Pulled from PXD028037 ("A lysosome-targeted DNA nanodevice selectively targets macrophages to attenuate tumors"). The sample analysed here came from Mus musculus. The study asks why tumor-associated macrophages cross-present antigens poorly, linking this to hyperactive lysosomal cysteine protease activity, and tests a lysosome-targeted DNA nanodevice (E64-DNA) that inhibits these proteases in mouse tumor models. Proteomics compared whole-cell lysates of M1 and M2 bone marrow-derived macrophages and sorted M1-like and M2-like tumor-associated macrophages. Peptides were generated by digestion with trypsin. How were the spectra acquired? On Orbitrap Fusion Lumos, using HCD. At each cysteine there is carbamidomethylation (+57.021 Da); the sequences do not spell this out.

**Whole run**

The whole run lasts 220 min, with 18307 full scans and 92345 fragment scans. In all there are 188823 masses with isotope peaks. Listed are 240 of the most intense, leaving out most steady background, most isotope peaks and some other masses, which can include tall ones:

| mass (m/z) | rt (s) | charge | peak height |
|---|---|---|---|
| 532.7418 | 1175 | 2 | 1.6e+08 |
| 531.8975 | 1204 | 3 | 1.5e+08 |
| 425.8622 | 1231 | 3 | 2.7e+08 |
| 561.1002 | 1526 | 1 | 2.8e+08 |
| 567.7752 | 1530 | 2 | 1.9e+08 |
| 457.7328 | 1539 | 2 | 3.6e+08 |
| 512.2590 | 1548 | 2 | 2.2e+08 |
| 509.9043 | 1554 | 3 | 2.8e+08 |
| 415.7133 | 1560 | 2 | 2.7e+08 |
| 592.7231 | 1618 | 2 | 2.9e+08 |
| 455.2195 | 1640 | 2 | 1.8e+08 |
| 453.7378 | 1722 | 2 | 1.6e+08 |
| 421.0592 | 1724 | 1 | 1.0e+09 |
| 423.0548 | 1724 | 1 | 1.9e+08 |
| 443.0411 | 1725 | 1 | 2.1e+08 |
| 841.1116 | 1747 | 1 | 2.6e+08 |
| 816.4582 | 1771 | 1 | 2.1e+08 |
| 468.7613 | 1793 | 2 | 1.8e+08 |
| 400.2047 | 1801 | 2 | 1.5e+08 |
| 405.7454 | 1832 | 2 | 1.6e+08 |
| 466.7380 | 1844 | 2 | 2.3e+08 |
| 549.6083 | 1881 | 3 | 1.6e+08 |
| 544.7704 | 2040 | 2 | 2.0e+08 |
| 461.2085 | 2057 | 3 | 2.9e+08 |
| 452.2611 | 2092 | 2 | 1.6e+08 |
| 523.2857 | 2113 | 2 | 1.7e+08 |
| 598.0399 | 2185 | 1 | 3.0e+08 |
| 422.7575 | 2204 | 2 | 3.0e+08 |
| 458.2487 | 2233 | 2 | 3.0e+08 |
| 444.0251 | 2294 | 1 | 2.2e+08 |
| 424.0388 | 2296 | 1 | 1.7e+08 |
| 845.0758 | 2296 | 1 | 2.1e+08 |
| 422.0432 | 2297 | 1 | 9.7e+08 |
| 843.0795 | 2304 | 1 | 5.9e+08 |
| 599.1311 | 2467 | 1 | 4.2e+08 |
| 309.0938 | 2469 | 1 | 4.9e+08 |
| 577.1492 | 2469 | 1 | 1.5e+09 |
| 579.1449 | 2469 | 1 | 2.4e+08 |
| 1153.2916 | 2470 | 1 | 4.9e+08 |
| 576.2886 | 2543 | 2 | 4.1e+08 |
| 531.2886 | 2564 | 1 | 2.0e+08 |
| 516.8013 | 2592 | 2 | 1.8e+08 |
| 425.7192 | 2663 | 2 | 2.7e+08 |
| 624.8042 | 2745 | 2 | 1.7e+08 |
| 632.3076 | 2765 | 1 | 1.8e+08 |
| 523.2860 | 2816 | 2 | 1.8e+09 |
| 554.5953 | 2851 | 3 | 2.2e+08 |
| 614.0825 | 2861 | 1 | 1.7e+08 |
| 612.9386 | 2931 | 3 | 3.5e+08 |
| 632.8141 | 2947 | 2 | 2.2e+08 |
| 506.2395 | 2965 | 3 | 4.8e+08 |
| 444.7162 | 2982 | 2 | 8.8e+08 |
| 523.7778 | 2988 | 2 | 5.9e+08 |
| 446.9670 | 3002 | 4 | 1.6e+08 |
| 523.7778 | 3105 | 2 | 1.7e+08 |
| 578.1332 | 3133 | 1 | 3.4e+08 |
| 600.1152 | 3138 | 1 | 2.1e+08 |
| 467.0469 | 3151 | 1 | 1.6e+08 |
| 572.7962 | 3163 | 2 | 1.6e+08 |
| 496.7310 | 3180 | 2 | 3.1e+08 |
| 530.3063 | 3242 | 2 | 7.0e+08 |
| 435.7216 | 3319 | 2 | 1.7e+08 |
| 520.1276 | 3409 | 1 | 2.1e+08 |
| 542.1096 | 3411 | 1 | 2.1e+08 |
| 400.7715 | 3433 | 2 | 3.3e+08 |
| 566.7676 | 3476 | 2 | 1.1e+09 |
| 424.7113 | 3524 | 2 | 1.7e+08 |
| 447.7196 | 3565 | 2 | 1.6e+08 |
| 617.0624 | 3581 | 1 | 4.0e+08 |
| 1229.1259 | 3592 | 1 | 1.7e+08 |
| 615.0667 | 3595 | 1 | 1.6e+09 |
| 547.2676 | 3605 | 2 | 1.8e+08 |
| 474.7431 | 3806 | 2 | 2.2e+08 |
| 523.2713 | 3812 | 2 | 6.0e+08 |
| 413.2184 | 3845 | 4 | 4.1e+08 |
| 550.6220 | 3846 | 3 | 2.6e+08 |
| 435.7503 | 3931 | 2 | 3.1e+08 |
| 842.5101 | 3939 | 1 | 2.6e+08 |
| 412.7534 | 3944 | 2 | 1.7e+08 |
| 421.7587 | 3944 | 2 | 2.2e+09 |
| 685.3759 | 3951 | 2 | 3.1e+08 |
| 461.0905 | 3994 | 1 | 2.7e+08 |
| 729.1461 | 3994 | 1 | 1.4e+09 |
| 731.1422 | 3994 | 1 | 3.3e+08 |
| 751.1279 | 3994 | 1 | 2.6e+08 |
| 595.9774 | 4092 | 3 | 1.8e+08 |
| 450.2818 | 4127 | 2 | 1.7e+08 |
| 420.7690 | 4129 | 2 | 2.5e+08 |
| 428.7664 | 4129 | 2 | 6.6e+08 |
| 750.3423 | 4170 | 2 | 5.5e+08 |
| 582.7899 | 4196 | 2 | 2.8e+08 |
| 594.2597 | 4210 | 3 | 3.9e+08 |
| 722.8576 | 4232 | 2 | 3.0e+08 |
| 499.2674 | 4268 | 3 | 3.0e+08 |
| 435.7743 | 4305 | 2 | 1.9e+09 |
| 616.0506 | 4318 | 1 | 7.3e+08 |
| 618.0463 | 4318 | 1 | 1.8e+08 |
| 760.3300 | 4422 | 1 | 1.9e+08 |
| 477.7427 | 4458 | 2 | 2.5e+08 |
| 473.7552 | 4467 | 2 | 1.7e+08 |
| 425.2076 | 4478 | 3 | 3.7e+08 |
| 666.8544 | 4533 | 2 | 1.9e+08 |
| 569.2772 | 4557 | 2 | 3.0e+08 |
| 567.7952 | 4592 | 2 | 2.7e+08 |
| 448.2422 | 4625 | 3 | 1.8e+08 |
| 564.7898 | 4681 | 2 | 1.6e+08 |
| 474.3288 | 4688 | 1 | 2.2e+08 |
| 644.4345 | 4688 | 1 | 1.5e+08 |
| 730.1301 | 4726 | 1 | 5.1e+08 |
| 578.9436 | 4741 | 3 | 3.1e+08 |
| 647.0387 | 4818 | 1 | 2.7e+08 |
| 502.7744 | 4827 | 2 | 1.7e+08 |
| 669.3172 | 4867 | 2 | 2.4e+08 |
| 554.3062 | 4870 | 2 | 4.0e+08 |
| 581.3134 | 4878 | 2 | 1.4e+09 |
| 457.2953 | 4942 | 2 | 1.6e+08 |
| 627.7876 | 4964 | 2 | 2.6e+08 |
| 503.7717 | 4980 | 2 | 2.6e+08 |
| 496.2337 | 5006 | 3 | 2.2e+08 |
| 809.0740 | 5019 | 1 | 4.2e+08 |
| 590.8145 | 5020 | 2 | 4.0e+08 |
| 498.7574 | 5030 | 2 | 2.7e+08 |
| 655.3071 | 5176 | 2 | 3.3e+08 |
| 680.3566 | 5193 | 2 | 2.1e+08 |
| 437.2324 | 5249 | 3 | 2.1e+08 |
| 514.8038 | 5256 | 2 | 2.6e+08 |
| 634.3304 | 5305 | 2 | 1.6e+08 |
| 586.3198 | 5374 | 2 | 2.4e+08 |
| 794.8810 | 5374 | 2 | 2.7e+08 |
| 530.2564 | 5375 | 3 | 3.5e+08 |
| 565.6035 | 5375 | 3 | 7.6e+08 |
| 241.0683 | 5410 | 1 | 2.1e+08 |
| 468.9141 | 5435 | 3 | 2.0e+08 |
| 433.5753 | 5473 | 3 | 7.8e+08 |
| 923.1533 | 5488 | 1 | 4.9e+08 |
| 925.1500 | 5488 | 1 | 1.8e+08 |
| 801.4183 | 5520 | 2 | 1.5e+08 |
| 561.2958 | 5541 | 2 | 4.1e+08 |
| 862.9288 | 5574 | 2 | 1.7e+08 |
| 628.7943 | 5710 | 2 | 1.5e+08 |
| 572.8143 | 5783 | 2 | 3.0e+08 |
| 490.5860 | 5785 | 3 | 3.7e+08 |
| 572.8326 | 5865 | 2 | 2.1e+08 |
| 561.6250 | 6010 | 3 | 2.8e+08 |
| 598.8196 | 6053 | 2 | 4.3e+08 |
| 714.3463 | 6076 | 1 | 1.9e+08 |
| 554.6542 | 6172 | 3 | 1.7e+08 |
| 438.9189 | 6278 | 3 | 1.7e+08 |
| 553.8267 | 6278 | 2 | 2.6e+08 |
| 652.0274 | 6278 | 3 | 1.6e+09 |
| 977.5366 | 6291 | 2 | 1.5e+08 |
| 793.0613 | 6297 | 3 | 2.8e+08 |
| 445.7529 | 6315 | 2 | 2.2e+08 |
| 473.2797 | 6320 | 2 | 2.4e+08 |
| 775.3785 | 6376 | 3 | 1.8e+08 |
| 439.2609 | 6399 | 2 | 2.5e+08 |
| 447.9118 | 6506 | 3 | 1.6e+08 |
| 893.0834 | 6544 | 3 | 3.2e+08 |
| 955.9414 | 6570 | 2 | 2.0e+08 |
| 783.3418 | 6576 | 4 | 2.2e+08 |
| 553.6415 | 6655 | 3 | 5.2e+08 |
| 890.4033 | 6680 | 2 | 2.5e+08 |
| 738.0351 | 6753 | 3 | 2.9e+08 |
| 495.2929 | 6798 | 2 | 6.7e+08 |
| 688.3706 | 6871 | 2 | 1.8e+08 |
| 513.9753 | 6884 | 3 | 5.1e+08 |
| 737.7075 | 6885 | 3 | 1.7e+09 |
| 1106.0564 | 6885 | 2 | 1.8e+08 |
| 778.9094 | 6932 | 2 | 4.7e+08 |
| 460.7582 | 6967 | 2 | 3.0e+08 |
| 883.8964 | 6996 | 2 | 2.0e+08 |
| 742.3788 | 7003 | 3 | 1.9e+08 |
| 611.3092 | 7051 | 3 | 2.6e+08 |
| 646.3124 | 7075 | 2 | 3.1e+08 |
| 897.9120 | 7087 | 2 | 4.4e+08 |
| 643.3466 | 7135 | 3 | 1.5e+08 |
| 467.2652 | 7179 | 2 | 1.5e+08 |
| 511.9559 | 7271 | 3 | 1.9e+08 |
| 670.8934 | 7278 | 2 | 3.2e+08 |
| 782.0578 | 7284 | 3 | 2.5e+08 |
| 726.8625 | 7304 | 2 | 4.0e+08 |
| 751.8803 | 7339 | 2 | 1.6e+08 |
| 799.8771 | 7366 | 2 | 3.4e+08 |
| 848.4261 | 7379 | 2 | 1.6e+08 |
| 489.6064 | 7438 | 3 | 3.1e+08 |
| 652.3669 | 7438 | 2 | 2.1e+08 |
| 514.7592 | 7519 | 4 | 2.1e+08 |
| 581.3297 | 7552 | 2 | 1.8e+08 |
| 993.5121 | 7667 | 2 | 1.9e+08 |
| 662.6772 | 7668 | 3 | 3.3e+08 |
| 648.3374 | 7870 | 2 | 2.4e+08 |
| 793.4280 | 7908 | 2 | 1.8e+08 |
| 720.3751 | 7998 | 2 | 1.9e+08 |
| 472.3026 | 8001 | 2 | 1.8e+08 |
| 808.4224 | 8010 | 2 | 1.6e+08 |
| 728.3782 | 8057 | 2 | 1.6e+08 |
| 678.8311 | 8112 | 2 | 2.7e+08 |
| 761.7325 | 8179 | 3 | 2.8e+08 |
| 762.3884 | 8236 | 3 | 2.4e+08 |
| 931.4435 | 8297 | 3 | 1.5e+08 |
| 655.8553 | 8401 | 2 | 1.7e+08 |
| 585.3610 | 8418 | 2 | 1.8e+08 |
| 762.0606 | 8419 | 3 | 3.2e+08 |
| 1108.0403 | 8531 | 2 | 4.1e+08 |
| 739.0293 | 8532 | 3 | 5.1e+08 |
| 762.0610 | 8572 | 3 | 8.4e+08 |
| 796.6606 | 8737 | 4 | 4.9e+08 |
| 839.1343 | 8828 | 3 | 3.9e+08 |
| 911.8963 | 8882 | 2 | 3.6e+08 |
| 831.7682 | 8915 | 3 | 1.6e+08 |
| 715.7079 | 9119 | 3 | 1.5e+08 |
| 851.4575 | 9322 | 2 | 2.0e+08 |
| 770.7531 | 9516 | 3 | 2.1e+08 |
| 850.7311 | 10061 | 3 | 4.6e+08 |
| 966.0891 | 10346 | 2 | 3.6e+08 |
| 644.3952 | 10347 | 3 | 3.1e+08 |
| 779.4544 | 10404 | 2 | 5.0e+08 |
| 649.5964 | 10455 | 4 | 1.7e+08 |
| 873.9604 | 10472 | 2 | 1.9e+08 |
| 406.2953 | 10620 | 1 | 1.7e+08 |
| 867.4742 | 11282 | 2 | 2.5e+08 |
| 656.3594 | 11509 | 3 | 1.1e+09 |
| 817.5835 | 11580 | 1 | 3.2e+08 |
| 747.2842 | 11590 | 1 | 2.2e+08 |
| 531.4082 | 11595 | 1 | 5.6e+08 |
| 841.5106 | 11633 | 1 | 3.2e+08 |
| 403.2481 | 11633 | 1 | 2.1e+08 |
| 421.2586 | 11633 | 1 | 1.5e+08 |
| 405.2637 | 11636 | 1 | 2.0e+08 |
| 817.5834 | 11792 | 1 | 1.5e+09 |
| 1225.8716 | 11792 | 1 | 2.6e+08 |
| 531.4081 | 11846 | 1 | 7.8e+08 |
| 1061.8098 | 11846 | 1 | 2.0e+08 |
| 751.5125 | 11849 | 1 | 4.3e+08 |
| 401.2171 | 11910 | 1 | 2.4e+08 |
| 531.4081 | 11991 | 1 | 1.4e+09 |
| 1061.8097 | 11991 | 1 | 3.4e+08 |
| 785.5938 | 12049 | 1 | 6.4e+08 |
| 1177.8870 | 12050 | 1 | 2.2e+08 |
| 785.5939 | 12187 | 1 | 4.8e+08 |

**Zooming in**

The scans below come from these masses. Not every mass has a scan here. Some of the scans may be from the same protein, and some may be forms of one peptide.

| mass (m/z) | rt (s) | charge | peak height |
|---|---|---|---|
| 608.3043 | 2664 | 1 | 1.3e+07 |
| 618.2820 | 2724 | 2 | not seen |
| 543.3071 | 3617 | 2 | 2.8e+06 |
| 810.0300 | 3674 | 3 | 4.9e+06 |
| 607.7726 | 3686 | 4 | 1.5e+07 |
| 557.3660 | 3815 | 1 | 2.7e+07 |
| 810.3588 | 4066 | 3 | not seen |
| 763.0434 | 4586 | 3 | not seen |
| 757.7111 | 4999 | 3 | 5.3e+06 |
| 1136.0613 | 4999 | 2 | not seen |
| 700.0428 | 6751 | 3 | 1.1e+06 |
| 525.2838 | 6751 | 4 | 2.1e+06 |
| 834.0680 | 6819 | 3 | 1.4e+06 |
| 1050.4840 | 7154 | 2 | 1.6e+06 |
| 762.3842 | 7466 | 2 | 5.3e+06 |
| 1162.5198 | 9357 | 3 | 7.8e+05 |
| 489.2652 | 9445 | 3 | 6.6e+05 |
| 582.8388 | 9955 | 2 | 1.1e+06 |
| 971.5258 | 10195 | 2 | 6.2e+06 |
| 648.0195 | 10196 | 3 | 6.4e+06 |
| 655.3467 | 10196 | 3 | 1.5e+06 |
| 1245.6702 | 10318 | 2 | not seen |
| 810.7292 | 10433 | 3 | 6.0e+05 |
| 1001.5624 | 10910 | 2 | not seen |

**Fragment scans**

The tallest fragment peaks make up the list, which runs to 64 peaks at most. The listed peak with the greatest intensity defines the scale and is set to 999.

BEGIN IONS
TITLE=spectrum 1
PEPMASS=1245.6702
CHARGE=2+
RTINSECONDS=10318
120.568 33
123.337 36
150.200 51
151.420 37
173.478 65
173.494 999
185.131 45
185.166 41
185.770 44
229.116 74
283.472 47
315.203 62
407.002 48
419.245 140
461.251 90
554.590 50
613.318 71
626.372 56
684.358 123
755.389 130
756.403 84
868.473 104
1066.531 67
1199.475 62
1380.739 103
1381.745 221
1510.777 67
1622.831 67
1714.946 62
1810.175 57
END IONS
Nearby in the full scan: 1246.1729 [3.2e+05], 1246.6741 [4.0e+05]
Possible peptides:
1) EVLAEAAAILEPVGLQEEAELPAK	strong
Protein: Outer kinetochore KNL1 complex subunit ZWINT (Zwint, Q9CQU5)
Fragment matches:
y3: 315.203
y13: 1380.739
b2: 229.116
b6: 613.318
b7: 684.358
b8: 755.389
b9: 868.473

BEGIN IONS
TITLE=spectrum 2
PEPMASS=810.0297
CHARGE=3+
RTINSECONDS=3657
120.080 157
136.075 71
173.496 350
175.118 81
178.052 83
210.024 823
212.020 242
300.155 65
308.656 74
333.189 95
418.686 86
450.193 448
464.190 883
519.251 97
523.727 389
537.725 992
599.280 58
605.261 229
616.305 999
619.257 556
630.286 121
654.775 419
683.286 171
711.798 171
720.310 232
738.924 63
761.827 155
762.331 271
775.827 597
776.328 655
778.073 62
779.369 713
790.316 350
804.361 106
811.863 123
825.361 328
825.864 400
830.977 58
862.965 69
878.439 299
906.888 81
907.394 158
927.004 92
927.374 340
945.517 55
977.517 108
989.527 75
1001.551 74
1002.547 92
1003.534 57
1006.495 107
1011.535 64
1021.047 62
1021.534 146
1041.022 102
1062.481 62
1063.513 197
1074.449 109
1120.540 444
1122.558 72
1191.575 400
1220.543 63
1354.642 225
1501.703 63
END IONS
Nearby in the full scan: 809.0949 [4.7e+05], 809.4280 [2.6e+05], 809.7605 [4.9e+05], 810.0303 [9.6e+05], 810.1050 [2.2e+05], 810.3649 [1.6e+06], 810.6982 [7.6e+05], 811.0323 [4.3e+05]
Possible peptides:
1) TRENECHFYAGGQVYPGEASR	very strong
Protein: Peroxiredoxin-4 (Prdx4, O08807)
Fragment matches:
y1: 175.118
y3: 333.189
y5: 519.251
y6: 616.305
y6++: 308.656
y7: 779.369
y8: 878.439
y9: 1006.495
y10: 1063.513
y11: 1120.540
y12: 1191.575
y13: 1354.642
y14: 1501.703
b5: 630.286
b6: 790.316
b7: 927.374
b7++: 464.190
b8: 1074.449
b8++: 537.725
b9++: 619.257
b10++: 654.775
b11++: 683.286
b12++: 711.798
b13++: 775.827
b14++: 825.361
b15++: 906.888
y6-NH3: 599.280
precursor-NH3+++: 804.361
immonium F: 120.080
immonium Y: 136.075
b13++ isotope: 776.328
b14++ isotope: 825.864
b15++ isotope: 907.394

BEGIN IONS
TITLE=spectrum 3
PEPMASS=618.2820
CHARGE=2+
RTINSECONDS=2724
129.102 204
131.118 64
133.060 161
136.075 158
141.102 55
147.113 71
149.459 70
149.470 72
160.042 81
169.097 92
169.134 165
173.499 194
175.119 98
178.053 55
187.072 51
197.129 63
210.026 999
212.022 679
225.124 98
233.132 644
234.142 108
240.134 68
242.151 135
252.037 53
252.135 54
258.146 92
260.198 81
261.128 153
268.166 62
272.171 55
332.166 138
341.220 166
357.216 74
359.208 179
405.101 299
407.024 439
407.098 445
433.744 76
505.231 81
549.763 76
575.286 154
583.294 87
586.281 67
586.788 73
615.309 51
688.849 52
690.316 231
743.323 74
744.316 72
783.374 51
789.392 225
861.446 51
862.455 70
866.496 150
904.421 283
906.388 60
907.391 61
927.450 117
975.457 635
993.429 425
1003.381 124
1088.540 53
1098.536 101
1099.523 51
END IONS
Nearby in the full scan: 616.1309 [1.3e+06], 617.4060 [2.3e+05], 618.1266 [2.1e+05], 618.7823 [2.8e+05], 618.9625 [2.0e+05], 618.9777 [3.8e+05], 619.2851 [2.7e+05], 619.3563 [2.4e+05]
Possible peptides:
1) M(+15.99)IADVDTDSPR	very strong
Protein: Apoptosis regulator BAX (Bax, Q07813)
Fragment matches:
y1: 175.119
y2: 272.171
y3: 359.208
y5: 575.286
y6: 690.316
y7: 789.392
y8: 904.421
y9: 975.457
y10: 1088.540
b2: 261.128
b3: 332.166
b2-CH4SO: 197.129
b7-H2O: 744.316
a2: 233.132

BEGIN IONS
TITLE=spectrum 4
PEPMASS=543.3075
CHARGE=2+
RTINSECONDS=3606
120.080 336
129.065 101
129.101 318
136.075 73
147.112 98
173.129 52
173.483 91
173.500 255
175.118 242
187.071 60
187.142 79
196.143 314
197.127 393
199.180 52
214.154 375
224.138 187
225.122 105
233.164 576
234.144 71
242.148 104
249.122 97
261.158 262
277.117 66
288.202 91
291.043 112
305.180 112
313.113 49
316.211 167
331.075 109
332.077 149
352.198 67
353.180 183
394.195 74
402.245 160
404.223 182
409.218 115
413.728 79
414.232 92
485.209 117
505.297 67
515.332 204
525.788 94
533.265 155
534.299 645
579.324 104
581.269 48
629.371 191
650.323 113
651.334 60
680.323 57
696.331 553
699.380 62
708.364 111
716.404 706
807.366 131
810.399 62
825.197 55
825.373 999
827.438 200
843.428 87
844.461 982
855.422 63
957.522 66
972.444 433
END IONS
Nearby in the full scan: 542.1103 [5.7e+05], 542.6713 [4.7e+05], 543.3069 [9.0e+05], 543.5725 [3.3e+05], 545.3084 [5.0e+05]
Possible peptides:
1) QIQSNLNIR	very strong
Protein: Lymphocyte antigen 86 (Ly86, O88188)
Fragment matches:
y1: 175.118
y2: 288.202
y3: 402.245
y4: 515.332
y5: 629.371
y6: 716.404
y7: 844.461
b2: 242.148
y6-NH3: 699.380
y7-NH3: 827.438
y7-H2O++: 413.728
b2-H2O: 224.138
b2-NH3: 225.122
b3-H2O: 352.198
b3-NH3: 353.180
a2: 214.154
precursor-H2O++: 534.299

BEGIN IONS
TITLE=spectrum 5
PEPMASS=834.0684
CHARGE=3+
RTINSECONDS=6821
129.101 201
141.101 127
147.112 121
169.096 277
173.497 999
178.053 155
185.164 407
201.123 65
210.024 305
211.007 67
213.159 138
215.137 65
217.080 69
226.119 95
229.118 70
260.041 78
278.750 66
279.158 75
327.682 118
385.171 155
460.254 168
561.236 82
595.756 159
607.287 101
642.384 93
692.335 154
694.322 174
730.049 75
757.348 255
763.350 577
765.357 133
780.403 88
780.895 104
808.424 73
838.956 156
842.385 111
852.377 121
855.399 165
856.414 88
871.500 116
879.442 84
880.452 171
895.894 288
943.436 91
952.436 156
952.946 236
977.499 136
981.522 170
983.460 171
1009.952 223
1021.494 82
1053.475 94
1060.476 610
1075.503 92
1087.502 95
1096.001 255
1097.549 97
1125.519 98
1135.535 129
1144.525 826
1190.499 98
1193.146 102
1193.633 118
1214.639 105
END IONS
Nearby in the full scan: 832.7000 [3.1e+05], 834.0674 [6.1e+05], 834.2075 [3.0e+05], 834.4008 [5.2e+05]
Possible peptides:
1) VIPATDLSEQISTAGTEASGTGNMK and a sodium ion in place of a proton (+21.982 Da), position not fixed by the fragments	weak
Protein: Glycogen phosphorylase, liver form (Pygl, Q9ET01), if the peptide is right
Fragment matches:
y1: 147.112
y6: 607.287
y7: 694.322
y8: 765.357
y17++: 852.377
y18++: 895.894
y19++: 952.436
y20++: 1009.952
y21++: 1060.476
y22++: 1096.001
y23++: 1144.525
y23+++: 763.350
b2: 213.159
y1-H2O: 129.101
y19-H2O++: 943.436
y23-H2O++: 1135.535
a2: 185.164
int(PATD): 385.171

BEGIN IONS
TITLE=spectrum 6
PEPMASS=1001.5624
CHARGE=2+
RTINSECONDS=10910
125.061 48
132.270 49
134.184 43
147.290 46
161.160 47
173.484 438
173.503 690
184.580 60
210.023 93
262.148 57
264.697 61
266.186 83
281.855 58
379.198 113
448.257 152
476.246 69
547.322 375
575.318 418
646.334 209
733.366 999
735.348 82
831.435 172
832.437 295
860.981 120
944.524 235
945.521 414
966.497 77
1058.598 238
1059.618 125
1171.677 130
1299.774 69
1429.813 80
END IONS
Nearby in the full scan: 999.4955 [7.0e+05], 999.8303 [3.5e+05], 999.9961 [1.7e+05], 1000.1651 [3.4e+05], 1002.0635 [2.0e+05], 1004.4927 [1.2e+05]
Possible peptides:
1) (-17.03)-QLGPPVQQIILVSPMGVSR	very strong
Protein: General vesicular transport factor p115 (Uso1, Q9Z1Z0)
Fragment matches:
y2: 262.148
y6: 646.334
y7: 733.366
y8: 832.437
y9: 945.521
y10: 1058.598
y11: 1171.677
y16++: 860.981
b4: 379.198
b5: 476.246
b6: 575.318
b8: 831.435
b9: 944.524
a5: 448.257
a6: 547.322

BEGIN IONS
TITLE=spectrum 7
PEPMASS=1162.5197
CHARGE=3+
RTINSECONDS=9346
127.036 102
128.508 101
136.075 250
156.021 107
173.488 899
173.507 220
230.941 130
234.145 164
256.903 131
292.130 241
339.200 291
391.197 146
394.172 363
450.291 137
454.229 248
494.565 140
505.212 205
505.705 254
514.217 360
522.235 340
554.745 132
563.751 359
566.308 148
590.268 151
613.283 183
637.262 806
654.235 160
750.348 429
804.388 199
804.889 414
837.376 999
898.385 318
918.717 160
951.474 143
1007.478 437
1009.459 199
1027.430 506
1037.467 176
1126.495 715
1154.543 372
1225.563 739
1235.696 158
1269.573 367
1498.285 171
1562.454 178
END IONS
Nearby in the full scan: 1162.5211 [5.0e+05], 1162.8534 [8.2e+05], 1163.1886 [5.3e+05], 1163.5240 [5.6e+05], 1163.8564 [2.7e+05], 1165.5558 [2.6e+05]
Possible peptides:
1) HTACNSGGLEVVYQSCDPLQDFGLSIDQCSK	strong
Protein: Lymphocyte antigen 86 (Ly86, O88188)
Fragment matches:
y2: 234.145
y3: 394.172
y4: 522.235
y5: 637.262
y6: 750.348
y7: 837.376
y9: 1007.478
y10: 1154.543
y11: 1269.573
y14++: 804.388
b9: 898.385
b10: 1027.430
b10++: 514.217
b11: 1126.495
b11++: 563.751
b12: 1225.563
b12++: 613.283
y4-NH3: 505.212
b6-NH3: 654.235
b10-NH3++: 505.705
b11-H2O++: 554.745
int(YQ): 292.130
int(PLQ): 339.200
int(VYQ): 391.197
int(DPLQ): 454.229
immonium Y: 136.075

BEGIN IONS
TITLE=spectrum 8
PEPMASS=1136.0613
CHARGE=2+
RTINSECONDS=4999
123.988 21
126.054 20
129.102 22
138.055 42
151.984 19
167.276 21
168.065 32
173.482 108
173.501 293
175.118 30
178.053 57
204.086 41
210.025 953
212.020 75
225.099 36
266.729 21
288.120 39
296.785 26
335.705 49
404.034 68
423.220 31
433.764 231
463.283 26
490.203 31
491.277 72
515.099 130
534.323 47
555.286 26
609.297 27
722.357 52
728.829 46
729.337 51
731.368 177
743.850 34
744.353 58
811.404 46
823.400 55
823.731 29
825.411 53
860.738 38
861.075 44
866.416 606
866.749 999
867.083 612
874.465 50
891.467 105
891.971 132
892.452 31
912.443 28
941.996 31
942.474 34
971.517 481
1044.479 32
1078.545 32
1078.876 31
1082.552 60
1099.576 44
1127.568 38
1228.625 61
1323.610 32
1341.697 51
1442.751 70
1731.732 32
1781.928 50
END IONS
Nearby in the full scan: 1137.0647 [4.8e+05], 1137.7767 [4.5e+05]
Possible peptides:
1) MAGETPELTLEQPPQDASTKK	very strong
Protein: Apoptosis regulator BAX (Bax, Q07813)
Fragment matches:
y4: 463.283
y5: 534.323
y8: 874.465
y9: 971.517
y10: 1099.576
y11: 1228.625
y12: 1341.697
y13: 1442.751
y16: 1781.928
y16++: 891.467
y17++: 941.996
b5: 490.203
y1-H2O: 129.102
y10-NH3: 1082.552
precursor-NH3++: 1127.568
y16++ isotope: 891.971

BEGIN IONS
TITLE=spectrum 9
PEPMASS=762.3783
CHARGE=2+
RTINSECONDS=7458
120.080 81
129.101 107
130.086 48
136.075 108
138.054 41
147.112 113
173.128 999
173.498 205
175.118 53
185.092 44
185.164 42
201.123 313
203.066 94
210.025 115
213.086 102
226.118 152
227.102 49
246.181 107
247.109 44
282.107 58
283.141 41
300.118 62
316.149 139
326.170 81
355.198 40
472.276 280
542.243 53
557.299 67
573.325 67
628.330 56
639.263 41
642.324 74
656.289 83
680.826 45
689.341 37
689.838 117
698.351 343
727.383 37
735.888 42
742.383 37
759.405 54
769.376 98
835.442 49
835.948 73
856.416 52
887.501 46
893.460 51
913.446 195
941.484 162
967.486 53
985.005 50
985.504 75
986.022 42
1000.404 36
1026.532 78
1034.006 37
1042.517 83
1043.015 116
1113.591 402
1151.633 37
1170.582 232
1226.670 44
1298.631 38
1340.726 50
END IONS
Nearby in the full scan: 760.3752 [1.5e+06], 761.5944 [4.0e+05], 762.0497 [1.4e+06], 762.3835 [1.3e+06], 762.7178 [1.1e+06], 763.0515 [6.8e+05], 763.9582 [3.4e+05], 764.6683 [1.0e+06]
Possible peptides:
1) GAPQGSLGEYLFER	very strong
Protein: Ferritin light chain 1 (Ftl1, P29391)
Fragment matches:
y1: 175.118
y5: 727.383
y6: 856.416
y7: 913.446
y8: 1026.532
y10: 1170.582
y11: 1298.631
y12++: 698.351
b3: 226.118
y12-H2O++: 689.341
y12-NH3++: 689.838
int(PQG): 283.141
immonium F: 120.080
immonium Y: 136.075

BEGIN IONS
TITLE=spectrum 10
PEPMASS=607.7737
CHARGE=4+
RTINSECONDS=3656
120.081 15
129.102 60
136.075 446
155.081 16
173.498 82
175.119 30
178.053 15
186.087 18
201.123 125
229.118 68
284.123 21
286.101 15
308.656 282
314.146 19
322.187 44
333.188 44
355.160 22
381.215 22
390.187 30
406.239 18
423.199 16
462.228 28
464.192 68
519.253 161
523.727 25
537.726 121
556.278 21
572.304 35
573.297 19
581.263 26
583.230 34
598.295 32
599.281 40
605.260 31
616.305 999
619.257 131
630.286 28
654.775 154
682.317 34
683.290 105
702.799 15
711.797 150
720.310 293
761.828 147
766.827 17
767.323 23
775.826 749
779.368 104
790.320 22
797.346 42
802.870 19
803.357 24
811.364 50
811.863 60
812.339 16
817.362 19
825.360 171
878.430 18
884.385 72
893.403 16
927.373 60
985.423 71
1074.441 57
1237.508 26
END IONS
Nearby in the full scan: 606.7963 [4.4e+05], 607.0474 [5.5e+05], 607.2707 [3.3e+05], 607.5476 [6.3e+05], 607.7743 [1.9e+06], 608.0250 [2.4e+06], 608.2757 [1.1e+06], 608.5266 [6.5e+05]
The same neutral mass as scan 2, at another charge and at about the same time. Shared peaks include that scan's b14++, y1, y3, y5, y6, y6++, y7 and y8.
Possible peptides:
1) TRENECHFYAGGQVYPGEASR	very strong
Protein: Peroxiredoxin-4 (Prdx4, O08807)
Fragment matches:
y1: 175.119
y3: 333.188
y4: 462.228
y5: 519.253
y6: 616.305
y6++: 308.656
y7: 779.368
y7++: 390.187
y8: 878.430
b5: 630.286
b6: 790.320
b7: 927.373
b7++: 464.192
b8: 1074.441
b8++: 537.726
b9: 1237.508
b9++: 619.257
b10++: 654.775
b11++: 683.290
b12++: 711.797
b13++: 775.826
b14++: 825.360
y6-H2O: 598.295
y6-NH3: 599.281
b13-H2O++: 766.827
int(PG): 155.081
int(GQ): 186.087
int(PGE): 284.123
int(AGGQ): 314.146
int(PGEA): 355.160
immonium F: 120.081
immonium Y: 136.075
b13-H2O++ isotope: 767.323
Another precursor seems to contribute: DITSDTSGDFR, 2+, precursor 607.27. Ions: b2 229.118, y2 322.187, y6 682.317, b7 720.310, y7 797.346, y9 985.423

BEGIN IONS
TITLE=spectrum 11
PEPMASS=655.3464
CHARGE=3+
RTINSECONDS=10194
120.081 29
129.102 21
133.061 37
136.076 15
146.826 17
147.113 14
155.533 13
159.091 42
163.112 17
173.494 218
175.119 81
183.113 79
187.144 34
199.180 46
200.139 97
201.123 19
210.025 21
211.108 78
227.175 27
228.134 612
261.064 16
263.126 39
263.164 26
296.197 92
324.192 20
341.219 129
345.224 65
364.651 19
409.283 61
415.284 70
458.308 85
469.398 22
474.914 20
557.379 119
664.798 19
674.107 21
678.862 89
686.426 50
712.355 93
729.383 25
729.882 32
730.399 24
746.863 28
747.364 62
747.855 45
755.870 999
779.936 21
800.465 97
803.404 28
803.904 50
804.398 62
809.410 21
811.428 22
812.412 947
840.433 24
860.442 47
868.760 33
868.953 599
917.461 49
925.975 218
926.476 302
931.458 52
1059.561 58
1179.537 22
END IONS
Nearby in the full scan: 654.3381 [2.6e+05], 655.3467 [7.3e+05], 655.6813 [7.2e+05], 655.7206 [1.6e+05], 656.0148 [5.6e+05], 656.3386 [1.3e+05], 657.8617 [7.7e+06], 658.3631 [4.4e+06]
Possible peptides:
1) LNIISNLDCVNEVIGIR, carrying a sodium ion in place of a proton (+21.982 Da) at an undetermined site	strong
Protein: Serine/threonine-protein phosphatase 2A 65 kDa regulatory subunit A alpha isoform (Ppp2r1a, Q76MZ3) (or a close relative)
Fragment matches:
y1: 175.119
y3: 345.224
y4: 458.308
y5: 557.379
y6: 686.426
y7: 800.465
y9: 1059.561
y12++: 712.355
y13++: 755.870
y14++: 812.412
y15++: 868.953
y16++: 925.975
b2: 228.134
b3: 341.219
y10-NH3: 1179.537
y13-H2O++: 746.863
y13-NH3++: 747.364
y14-H2O++: 803.404
y14-NH3++: 803.904
y15-NH3++: 860.442
y16-NH3++: 917.461
b2-NH3: 211.108
b3-NH3: 324.192
a2: 200.139
int(IS-H2O): 183.113
int(II-CO): 199.180
int(IS): 201.123
int(II): 227.175
y14-NH3++ isotope: 804.398
y16++ isotope: 926.476

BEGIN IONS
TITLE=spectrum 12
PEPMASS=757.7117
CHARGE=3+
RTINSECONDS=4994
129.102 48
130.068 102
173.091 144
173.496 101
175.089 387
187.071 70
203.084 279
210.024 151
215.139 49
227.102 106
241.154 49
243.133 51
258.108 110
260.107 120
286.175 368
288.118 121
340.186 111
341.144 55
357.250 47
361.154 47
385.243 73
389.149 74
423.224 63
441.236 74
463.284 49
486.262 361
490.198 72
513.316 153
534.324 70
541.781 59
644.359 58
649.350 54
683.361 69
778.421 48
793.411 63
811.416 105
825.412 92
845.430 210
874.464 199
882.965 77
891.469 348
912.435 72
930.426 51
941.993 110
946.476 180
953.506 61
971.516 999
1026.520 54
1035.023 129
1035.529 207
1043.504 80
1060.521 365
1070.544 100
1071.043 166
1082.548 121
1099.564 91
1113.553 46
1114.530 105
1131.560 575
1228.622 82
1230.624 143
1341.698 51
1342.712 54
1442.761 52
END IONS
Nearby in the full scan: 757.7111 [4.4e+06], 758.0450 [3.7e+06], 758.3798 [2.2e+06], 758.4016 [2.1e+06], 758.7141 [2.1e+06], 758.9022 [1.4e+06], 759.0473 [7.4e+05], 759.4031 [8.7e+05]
Same neutral mass as scan 8, in a different charge state and at about the same time. Recurring here: that scan's y8, y9, y10, y11, y12, y13, y16++ and y17++.
Possible peptides:
1) MAGETPELTLEQPPQDASTKK	very strong
Protein: Apoptosis regulator BAX (Bax, Q07813)
Fragment matches:
y4: 463.284
y5: 534.324
y6: 649.350
y8: 874.464
y9: 971.516
y9++: 486.262
y10: 1099.564
y11: 1228.622
y12: 1341.698
y13: 1442.761
y14++: 778.421
y16++: 891.469
y17++: 941.993
y19++: 1035.023
y20++: 1070.544
b2: 203.084
b3: 260.107
b4: 389.149
b5: 490.198
b9: 930.426
b10: 1043.504
y1-H2O: 129.102
y9-H2O: 953.506
y10-NH3: 1082.548
y10-NH3++: 541.781
y16-NH3++: 882.965
y19-NH3++: 1026.520
a2: 175.089
a4: 361.154
int(GE): 187.071
int(LT): 215.139
int(PE): 227.102
int(EL): 243.133
int(EQ): 258.108
int(GET): 288.118
int(PEL): 340.186
int(PQD): 341.144
int(TPEL): 441.236
int(PELTLE): 683.361
y19++ isotope: 1035.529
y20++ isotope: 1071.043
y12 isotope: 1342.712

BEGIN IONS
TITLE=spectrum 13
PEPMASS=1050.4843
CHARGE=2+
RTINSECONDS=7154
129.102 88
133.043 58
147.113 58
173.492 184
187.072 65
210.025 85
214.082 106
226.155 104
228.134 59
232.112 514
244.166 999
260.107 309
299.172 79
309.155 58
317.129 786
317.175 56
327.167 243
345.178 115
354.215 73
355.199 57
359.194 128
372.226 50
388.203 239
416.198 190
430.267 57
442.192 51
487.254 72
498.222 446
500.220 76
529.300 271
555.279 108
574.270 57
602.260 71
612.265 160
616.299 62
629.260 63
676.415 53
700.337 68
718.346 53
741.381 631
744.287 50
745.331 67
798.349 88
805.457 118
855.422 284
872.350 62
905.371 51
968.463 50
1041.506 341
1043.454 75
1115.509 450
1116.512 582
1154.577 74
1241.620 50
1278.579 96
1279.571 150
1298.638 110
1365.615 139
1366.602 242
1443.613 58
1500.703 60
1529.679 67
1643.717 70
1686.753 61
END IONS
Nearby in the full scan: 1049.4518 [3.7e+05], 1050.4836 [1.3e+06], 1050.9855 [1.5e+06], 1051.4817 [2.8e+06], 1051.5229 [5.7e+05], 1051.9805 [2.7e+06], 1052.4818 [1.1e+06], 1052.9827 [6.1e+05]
Possible peptides:
1) GSSILNYSYPLCEEDQPK	very strong
Protein: Lymphocyte antigen 86 (Ly86, O88188)
Fragment matches:
y1: 147.113
y2: 244.166
y3: 372.226
y4: 487.254
y5: 616.299
y6: 745.331
y7: 905.371
y9: 1115.509
y10: 1278.579
y11: 1365.615
b4: 345.178
y1-H2O: 129.102
y2-H2O: 226.155
y3-H2O: 354.215
y3-NH3: 355.199
b3-H2O: 214.082
b4-H2O: 327.167
b6-NH3: 555.279
b7-NH3: 718.346
int(PLCE): 500.220
int(PLCEE): 629.260
int(PLCEED): 744.287
immonium C(cam): 133.043
y9 isotope: 1116.512
Another precursor seems to contribute: CVGVGESDGSIWNPDGIDPK, 2+, precursor 1051.48. Ions: b2 260.107, b3 317.129, y3 359.194, b4 416.198, y5 529.300, b6 602.260, y7 741.381, y8 855.422, y9 1041.506, y11 1241.620, y12 1298.638, y14 1500.703

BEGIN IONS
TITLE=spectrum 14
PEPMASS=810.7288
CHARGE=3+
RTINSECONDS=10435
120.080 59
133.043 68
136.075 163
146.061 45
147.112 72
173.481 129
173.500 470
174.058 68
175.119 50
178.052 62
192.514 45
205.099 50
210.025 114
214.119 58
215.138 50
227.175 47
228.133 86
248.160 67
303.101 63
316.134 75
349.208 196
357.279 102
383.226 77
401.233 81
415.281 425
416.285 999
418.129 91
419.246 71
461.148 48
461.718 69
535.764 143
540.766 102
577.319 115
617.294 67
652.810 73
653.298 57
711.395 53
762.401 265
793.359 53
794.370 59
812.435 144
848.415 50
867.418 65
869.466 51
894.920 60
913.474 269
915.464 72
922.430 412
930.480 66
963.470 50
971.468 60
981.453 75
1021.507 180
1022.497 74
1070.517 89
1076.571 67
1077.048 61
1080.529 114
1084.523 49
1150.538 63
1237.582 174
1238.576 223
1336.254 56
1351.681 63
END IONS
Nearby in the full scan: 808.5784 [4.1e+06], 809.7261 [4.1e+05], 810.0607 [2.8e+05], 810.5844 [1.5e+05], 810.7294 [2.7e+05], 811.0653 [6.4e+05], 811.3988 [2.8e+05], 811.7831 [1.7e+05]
Possible peptides:
1) MTTLFCINVLSEVCGQDITTK	very strong
Protein: Serine/threonine-protein phosphatase 2A 65 kDa regulatory subunit A alpha isoform (Ppp2r1a, Q76MZ3)
Fragment matches:
y1: 147.112
y2: 248.160
y3: 349.208
y5: 577.319
y7: 762.401
y8: 922.430
y8++: 461.718
y9: 1021.507
y10: 1150.538
y11: 1237.582
b7: 867.418
b8: 981.453
b9: 1080.529
b3-H2O: 316.134
a2: 205.099
int(CGQD): 461.148
immonium F: 120.080
immonium C(cam): 133.043
y11 isotope: 1238.576

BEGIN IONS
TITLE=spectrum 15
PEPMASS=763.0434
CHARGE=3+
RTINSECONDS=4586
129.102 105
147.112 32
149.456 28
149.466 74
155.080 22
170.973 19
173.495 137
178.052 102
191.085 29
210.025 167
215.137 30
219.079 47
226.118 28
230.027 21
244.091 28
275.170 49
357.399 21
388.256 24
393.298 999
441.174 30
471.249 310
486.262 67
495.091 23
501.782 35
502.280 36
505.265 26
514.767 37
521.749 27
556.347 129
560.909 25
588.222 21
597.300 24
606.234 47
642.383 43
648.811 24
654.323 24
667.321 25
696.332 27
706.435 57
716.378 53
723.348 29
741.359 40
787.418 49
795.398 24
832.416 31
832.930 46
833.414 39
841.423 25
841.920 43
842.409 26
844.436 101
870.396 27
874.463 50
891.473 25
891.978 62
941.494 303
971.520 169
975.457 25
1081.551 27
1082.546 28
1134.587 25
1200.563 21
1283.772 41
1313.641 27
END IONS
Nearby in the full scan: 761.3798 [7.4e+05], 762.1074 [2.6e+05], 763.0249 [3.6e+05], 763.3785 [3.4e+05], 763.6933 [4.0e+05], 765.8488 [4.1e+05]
Against scan 12, this peptide measures about 16.00 Da heavier. The peaks in common include that scan's y8, y9, y9++ and y16++. Moved by the same mass: scan 12's b2 to 219.079.
Possible peptides:
1) M(+15.99)AGETPELTLEQPPQDASTKK	strong
Protein: Apoptosis regulator BAX (Bax, Q07813)
Fragment matches:
y1: 147.112
y8: 874.463
y9: 971.520
y9++: 486.262
y16++: 891.473
b2: 219.079
y1-H2O: 129.102
y10-H2O: 1081.551
y10-NH3: 1082.546
b2-CH4SO: 155.080
a2: 191.085

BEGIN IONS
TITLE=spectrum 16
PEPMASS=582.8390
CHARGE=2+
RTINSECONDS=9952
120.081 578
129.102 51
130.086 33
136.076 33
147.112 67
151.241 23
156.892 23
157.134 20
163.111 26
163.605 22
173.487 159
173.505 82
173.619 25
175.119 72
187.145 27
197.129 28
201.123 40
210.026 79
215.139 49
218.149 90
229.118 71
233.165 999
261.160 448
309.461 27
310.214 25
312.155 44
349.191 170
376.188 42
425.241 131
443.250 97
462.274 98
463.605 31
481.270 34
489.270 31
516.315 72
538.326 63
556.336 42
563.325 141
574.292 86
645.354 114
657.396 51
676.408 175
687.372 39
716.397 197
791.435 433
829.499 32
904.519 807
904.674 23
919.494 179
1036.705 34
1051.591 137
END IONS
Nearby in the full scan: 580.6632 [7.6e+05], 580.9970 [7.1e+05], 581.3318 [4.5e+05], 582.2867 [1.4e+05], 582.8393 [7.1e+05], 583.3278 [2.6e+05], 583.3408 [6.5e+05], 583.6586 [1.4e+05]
Possible peptides:
1) LFLDITLMAK	very strong
Protein: Lymphocyte antigen 86 (Ly86, O88188)
Fragment matches:
y1: 147.112
y2: 218.149
y3: 349.191
y4: 462.274
y5: 563.325
y6: 676.408
y7: 791.435
y8: 904.519
y9: 1051.591
b2: 261.160
b4: 489.270
y1-H2O: 129.102
y1-NH3: 130.086
y2-NH3: 201.123
a2: 233.165
int(IT-CO): 187.145
int(IT-H2O): 197.129
int(IT): 215.139
int(LD): 229.118
int(FLD): 376.188
int(LDIT): 443.250
immonium F: 120.081

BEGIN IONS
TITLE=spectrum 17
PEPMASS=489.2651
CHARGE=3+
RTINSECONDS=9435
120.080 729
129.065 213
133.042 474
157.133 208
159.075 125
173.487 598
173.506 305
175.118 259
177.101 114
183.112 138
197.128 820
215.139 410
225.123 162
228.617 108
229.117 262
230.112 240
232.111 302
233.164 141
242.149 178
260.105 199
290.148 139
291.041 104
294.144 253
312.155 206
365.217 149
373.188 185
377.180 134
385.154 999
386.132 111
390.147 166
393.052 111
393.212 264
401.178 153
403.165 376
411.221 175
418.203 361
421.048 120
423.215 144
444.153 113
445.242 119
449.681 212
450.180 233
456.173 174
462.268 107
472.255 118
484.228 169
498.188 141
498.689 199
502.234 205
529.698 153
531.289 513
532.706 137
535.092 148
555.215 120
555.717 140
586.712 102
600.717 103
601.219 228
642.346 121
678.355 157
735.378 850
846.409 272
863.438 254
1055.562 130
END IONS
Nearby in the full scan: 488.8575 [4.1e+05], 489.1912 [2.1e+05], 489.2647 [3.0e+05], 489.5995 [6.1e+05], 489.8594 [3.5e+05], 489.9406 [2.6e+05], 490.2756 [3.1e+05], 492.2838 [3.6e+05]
Possible peptides:
1) TGAFLLQGFIQDR	very strong
Protein: Apoptosis regulator BAX (Bax, Q07813)
Fragment matches:
y1: 175.118
y2: 290.148
y3: 418.203
y4: 531.289
y5: 678.355
y6: 735.378
y7: 863.438
b2: 159.075
b3: 230.112
b4: 377.180
y3-NH3: 401.178
y7-NH3: 846.409
y7-H2O++: 423.215
b5-H2O: 472.255
immonium F: 120.080

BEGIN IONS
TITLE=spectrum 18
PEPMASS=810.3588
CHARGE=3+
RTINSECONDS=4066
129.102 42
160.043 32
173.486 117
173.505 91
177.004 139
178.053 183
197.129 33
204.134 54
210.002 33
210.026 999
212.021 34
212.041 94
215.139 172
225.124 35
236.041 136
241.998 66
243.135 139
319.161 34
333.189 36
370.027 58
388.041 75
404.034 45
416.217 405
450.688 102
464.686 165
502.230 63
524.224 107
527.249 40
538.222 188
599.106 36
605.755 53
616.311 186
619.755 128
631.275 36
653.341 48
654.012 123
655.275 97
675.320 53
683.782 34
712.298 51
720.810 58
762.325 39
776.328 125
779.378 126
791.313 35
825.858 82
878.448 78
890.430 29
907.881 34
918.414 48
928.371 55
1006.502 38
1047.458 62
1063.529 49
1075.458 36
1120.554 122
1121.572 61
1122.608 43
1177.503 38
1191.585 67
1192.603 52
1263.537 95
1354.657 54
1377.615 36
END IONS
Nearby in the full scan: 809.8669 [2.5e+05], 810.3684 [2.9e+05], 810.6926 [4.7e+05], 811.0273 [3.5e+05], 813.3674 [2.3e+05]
Against scan 2, the neutral mass is about 0.99 Da heavier. Shared peaks include that scan's y6, y7, y8, y9, y10, y11, y12 and y13. Shifted by that mass, divided by the ion's charge: that scan's b5 to 631.275, b6 to 791.313, b7 to 928.371, b7++ to 464.686, b8++ to 538.222.
Possible peptides:
1) TREN(+0.98)ECHFYAGGQVYPGEASR	strong
Protein: Peroxiredoxin-4 (Prdx4, O08807)
Fragment matches:
y3: 333.189
y6: 616.311
y7: 779.378
y8: 878.448
y9: 1006.502
y10: 1063.529
y11: 1120.554
y12: 1191.585
y13: 1354.657
b4: 502.230
b5: 631.275
b6: 791.313
b7: 928.371
b7++: 464.686
b8++: 538.222
b9++: 619.755
b10++: 655.275
b11++: 683.782
b12++: 712.298
b13++: 776.328
b14++: 825.858
b19-H2O++: 1075.458

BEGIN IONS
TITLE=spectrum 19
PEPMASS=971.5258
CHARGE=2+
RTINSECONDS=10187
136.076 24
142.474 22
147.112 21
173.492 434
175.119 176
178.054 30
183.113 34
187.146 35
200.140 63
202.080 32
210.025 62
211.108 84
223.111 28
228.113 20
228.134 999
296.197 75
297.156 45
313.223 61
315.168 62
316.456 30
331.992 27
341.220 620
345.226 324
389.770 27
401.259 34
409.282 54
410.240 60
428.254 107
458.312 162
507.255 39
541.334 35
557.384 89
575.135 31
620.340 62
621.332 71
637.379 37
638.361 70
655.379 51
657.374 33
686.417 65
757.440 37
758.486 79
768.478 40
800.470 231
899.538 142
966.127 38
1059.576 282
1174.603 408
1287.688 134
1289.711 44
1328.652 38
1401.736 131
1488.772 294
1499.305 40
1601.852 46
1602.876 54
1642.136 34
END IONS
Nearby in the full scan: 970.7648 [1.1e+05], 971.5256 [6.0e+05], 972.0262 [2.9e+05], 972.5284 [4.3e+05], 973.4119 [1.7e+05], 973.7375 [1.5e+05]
Relative to scan 11, the neutral mass is about 21.98 Da lighter. Shared peaks include that scan's b3, y1, y3, y4, y5, y6, y7 and y9.
Possible peptides:
1) LNIISNLDCVNEVIGIR	very strong
Protein: Serine/threonine-protein phosphatase 2A 65 kDa regulatory subunit A alpha isoform (Ppp2r1a, Q76MZ3) (or a close relative)
Fragment matches:
y1: 175.119
y3: 345.226
y4: 458.312
y5: 557.384
y6: 686.417
y7: 800.470
y8: 899.538
y9: 1059.576
y10: 1174.603
y11: 1287.688
y12: 1401.736
y13: 1488.772
y14: 1601.852
b2: 228.134
b3: 341.220
b5: 541.334
b6: 655.379
b7: 768.478
b2-NH3: 211.108
b6-H2O: 637.379
b6-NH3: 638.361
a2: 200.140
a3: 313.223
int(ISN-H2O): 297.156
int(ISN): 315.168
int(NIIS): 428.254

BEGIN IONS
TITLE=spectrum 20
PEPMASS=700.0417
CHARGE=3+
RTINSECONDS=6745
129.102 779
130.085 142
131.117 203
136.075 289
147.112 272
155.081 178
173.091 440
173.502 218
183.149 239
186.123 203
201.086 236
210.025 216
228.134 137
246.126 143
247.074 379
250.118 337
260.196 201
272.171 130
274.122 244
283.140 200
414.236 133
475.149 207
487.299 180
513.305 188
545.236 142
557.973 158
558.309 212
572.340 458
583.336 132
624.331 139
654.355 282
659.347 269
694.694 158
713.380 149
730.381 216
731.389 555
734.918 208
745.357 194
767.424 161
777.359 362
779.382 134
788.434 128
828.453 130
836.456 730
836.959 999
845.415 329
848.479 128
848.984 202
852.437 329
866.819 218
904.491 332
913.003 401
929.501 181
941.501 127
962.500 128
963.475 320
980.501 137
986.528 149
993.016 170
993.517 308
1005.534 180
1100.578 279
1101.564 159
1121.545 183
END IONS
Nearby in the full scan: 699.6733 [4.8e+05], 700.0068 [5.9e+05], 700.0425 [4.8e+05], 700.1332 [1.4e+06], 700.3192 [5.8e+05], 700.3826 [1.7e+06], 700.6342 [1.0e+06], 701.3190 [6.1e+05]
Possible peptides:
1) LCENIAGHLKDAQLFIQK	strong
Protein: Catalase (Cat, P24270)
Fragment matches:
y1: 147.112
y13++: 734.918
y15++: 848.479
y16++: 913.003
y17++: 993.016
b2: 274.122
y1-H2O: 129.102
y1-NH3: 130.085
y16-NH3++: 904.491
a2: 246.126
y15++ isotope: 848.984
y17++ isotope: 993.517

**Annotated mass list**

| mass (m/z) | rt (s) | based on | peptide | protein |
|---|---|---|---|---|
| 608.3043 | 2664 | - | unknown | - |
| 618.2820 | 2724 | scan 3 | M(+15.99)IADVDTDSPR | Bax |
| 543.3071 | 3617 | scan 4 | QIQSNLNIR | Ly86 |
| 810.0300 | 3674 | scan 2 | TRENECHFYAGGQVYPGEASR | Prdx4 |
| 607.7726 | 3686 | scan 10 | TRENECHFYAGGQVYPGEASR | Prdx4 |
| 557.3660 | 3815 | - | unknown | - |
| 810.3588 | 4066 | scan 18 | TREN(+0.98)ECHFYAGGQVYPGEASR | Prdx4 |
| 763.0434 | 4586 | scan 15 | M(+15.99)AGETPELTLEQPPQDASTKK | Bax |
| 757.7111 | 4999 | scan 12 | MAGETPELTLEQPPQDASTKK | Bax |
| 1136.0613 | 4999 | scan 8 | MAGETPELTLEQPPQDASTKK | Bax |
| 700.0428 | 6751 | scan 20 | LCENIAGHLKDAQLFIQK | Cat |
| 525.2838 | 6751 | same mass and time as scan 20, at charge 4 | LCENIAGHLKDAQLFIQK | Cat |
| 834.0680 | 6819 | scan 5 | VIPATDLSEQISTAGTEASGTGNMK with a sodium ion in place of a proton (+21.982 Da); the site is not settled (only a guess) | Pygl, if the peptide is right |
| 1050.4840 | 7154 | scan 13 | GSSILNYSYPLCEEDQPK | Ly86 |
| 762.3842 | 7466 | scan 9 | GAPQGSLGEYLFER | Ftl1 |
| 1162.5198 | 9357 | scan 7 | HTACNSGGLEVVYQSCDPLQDFGLSIDQCSK | Ly86 |
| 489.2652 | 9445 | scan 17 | TGAFLLQGFIQDR | Bax |
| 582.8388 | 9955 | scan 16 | LFLDITLMAK | Ly86 |
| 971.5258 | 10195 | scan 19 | LNIISNLDCVNEVIGIR | Ppp2r1a (or a close relative) |
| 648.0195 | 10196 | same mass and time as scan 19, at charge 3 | LNIISNLDCVNEVIGIR | Ppp2r1a (or a close relative) |
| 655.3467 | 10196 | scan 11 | LNIISNLDCVNEVIGIR and a sodium ion in place of a proton (+21.982 Da), position not fixed by the fragments | Ppp2r1a (or a close relative) |
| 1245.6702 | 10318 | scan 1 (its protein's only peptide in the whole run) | EVLAEAAAILEPVGLQEEAELPAK | Zwint (rests on one peptide) |
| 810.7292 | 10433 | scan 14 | MTTLFCINVLSEVCGQDITTK | Ppp2r1a |
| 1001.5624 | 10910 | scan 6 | (-17.03)-QLGPPVQQIILVSPMGVSR | Uso1 |

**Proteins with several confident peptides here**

- Scans 3, 8, 12, 15 and 17: 3 peptides of Apoptosis regulator BAX (Bax, Q07813). These scans cover residues 22-34, 38-58 and 79-89 of its 192 residues.
- Scans 4, 7, 13 and 16: 4 peptides of Lymphocyte antigen 86 (Ly86, O88188). These scans cover residues 30-69 and 81-108 of its 162 residues.
- Scans 11, 14 and 19: 2 peptides of Serine/threonine-protein phosphatase 2A 65 kDa regulatory subunit A alpha isoform (Ppp2r1a, Q76MZ3). These scans cover residues 382-398 and 499-519 of its 589 residues. 1 of the peptides could also come from a close relative.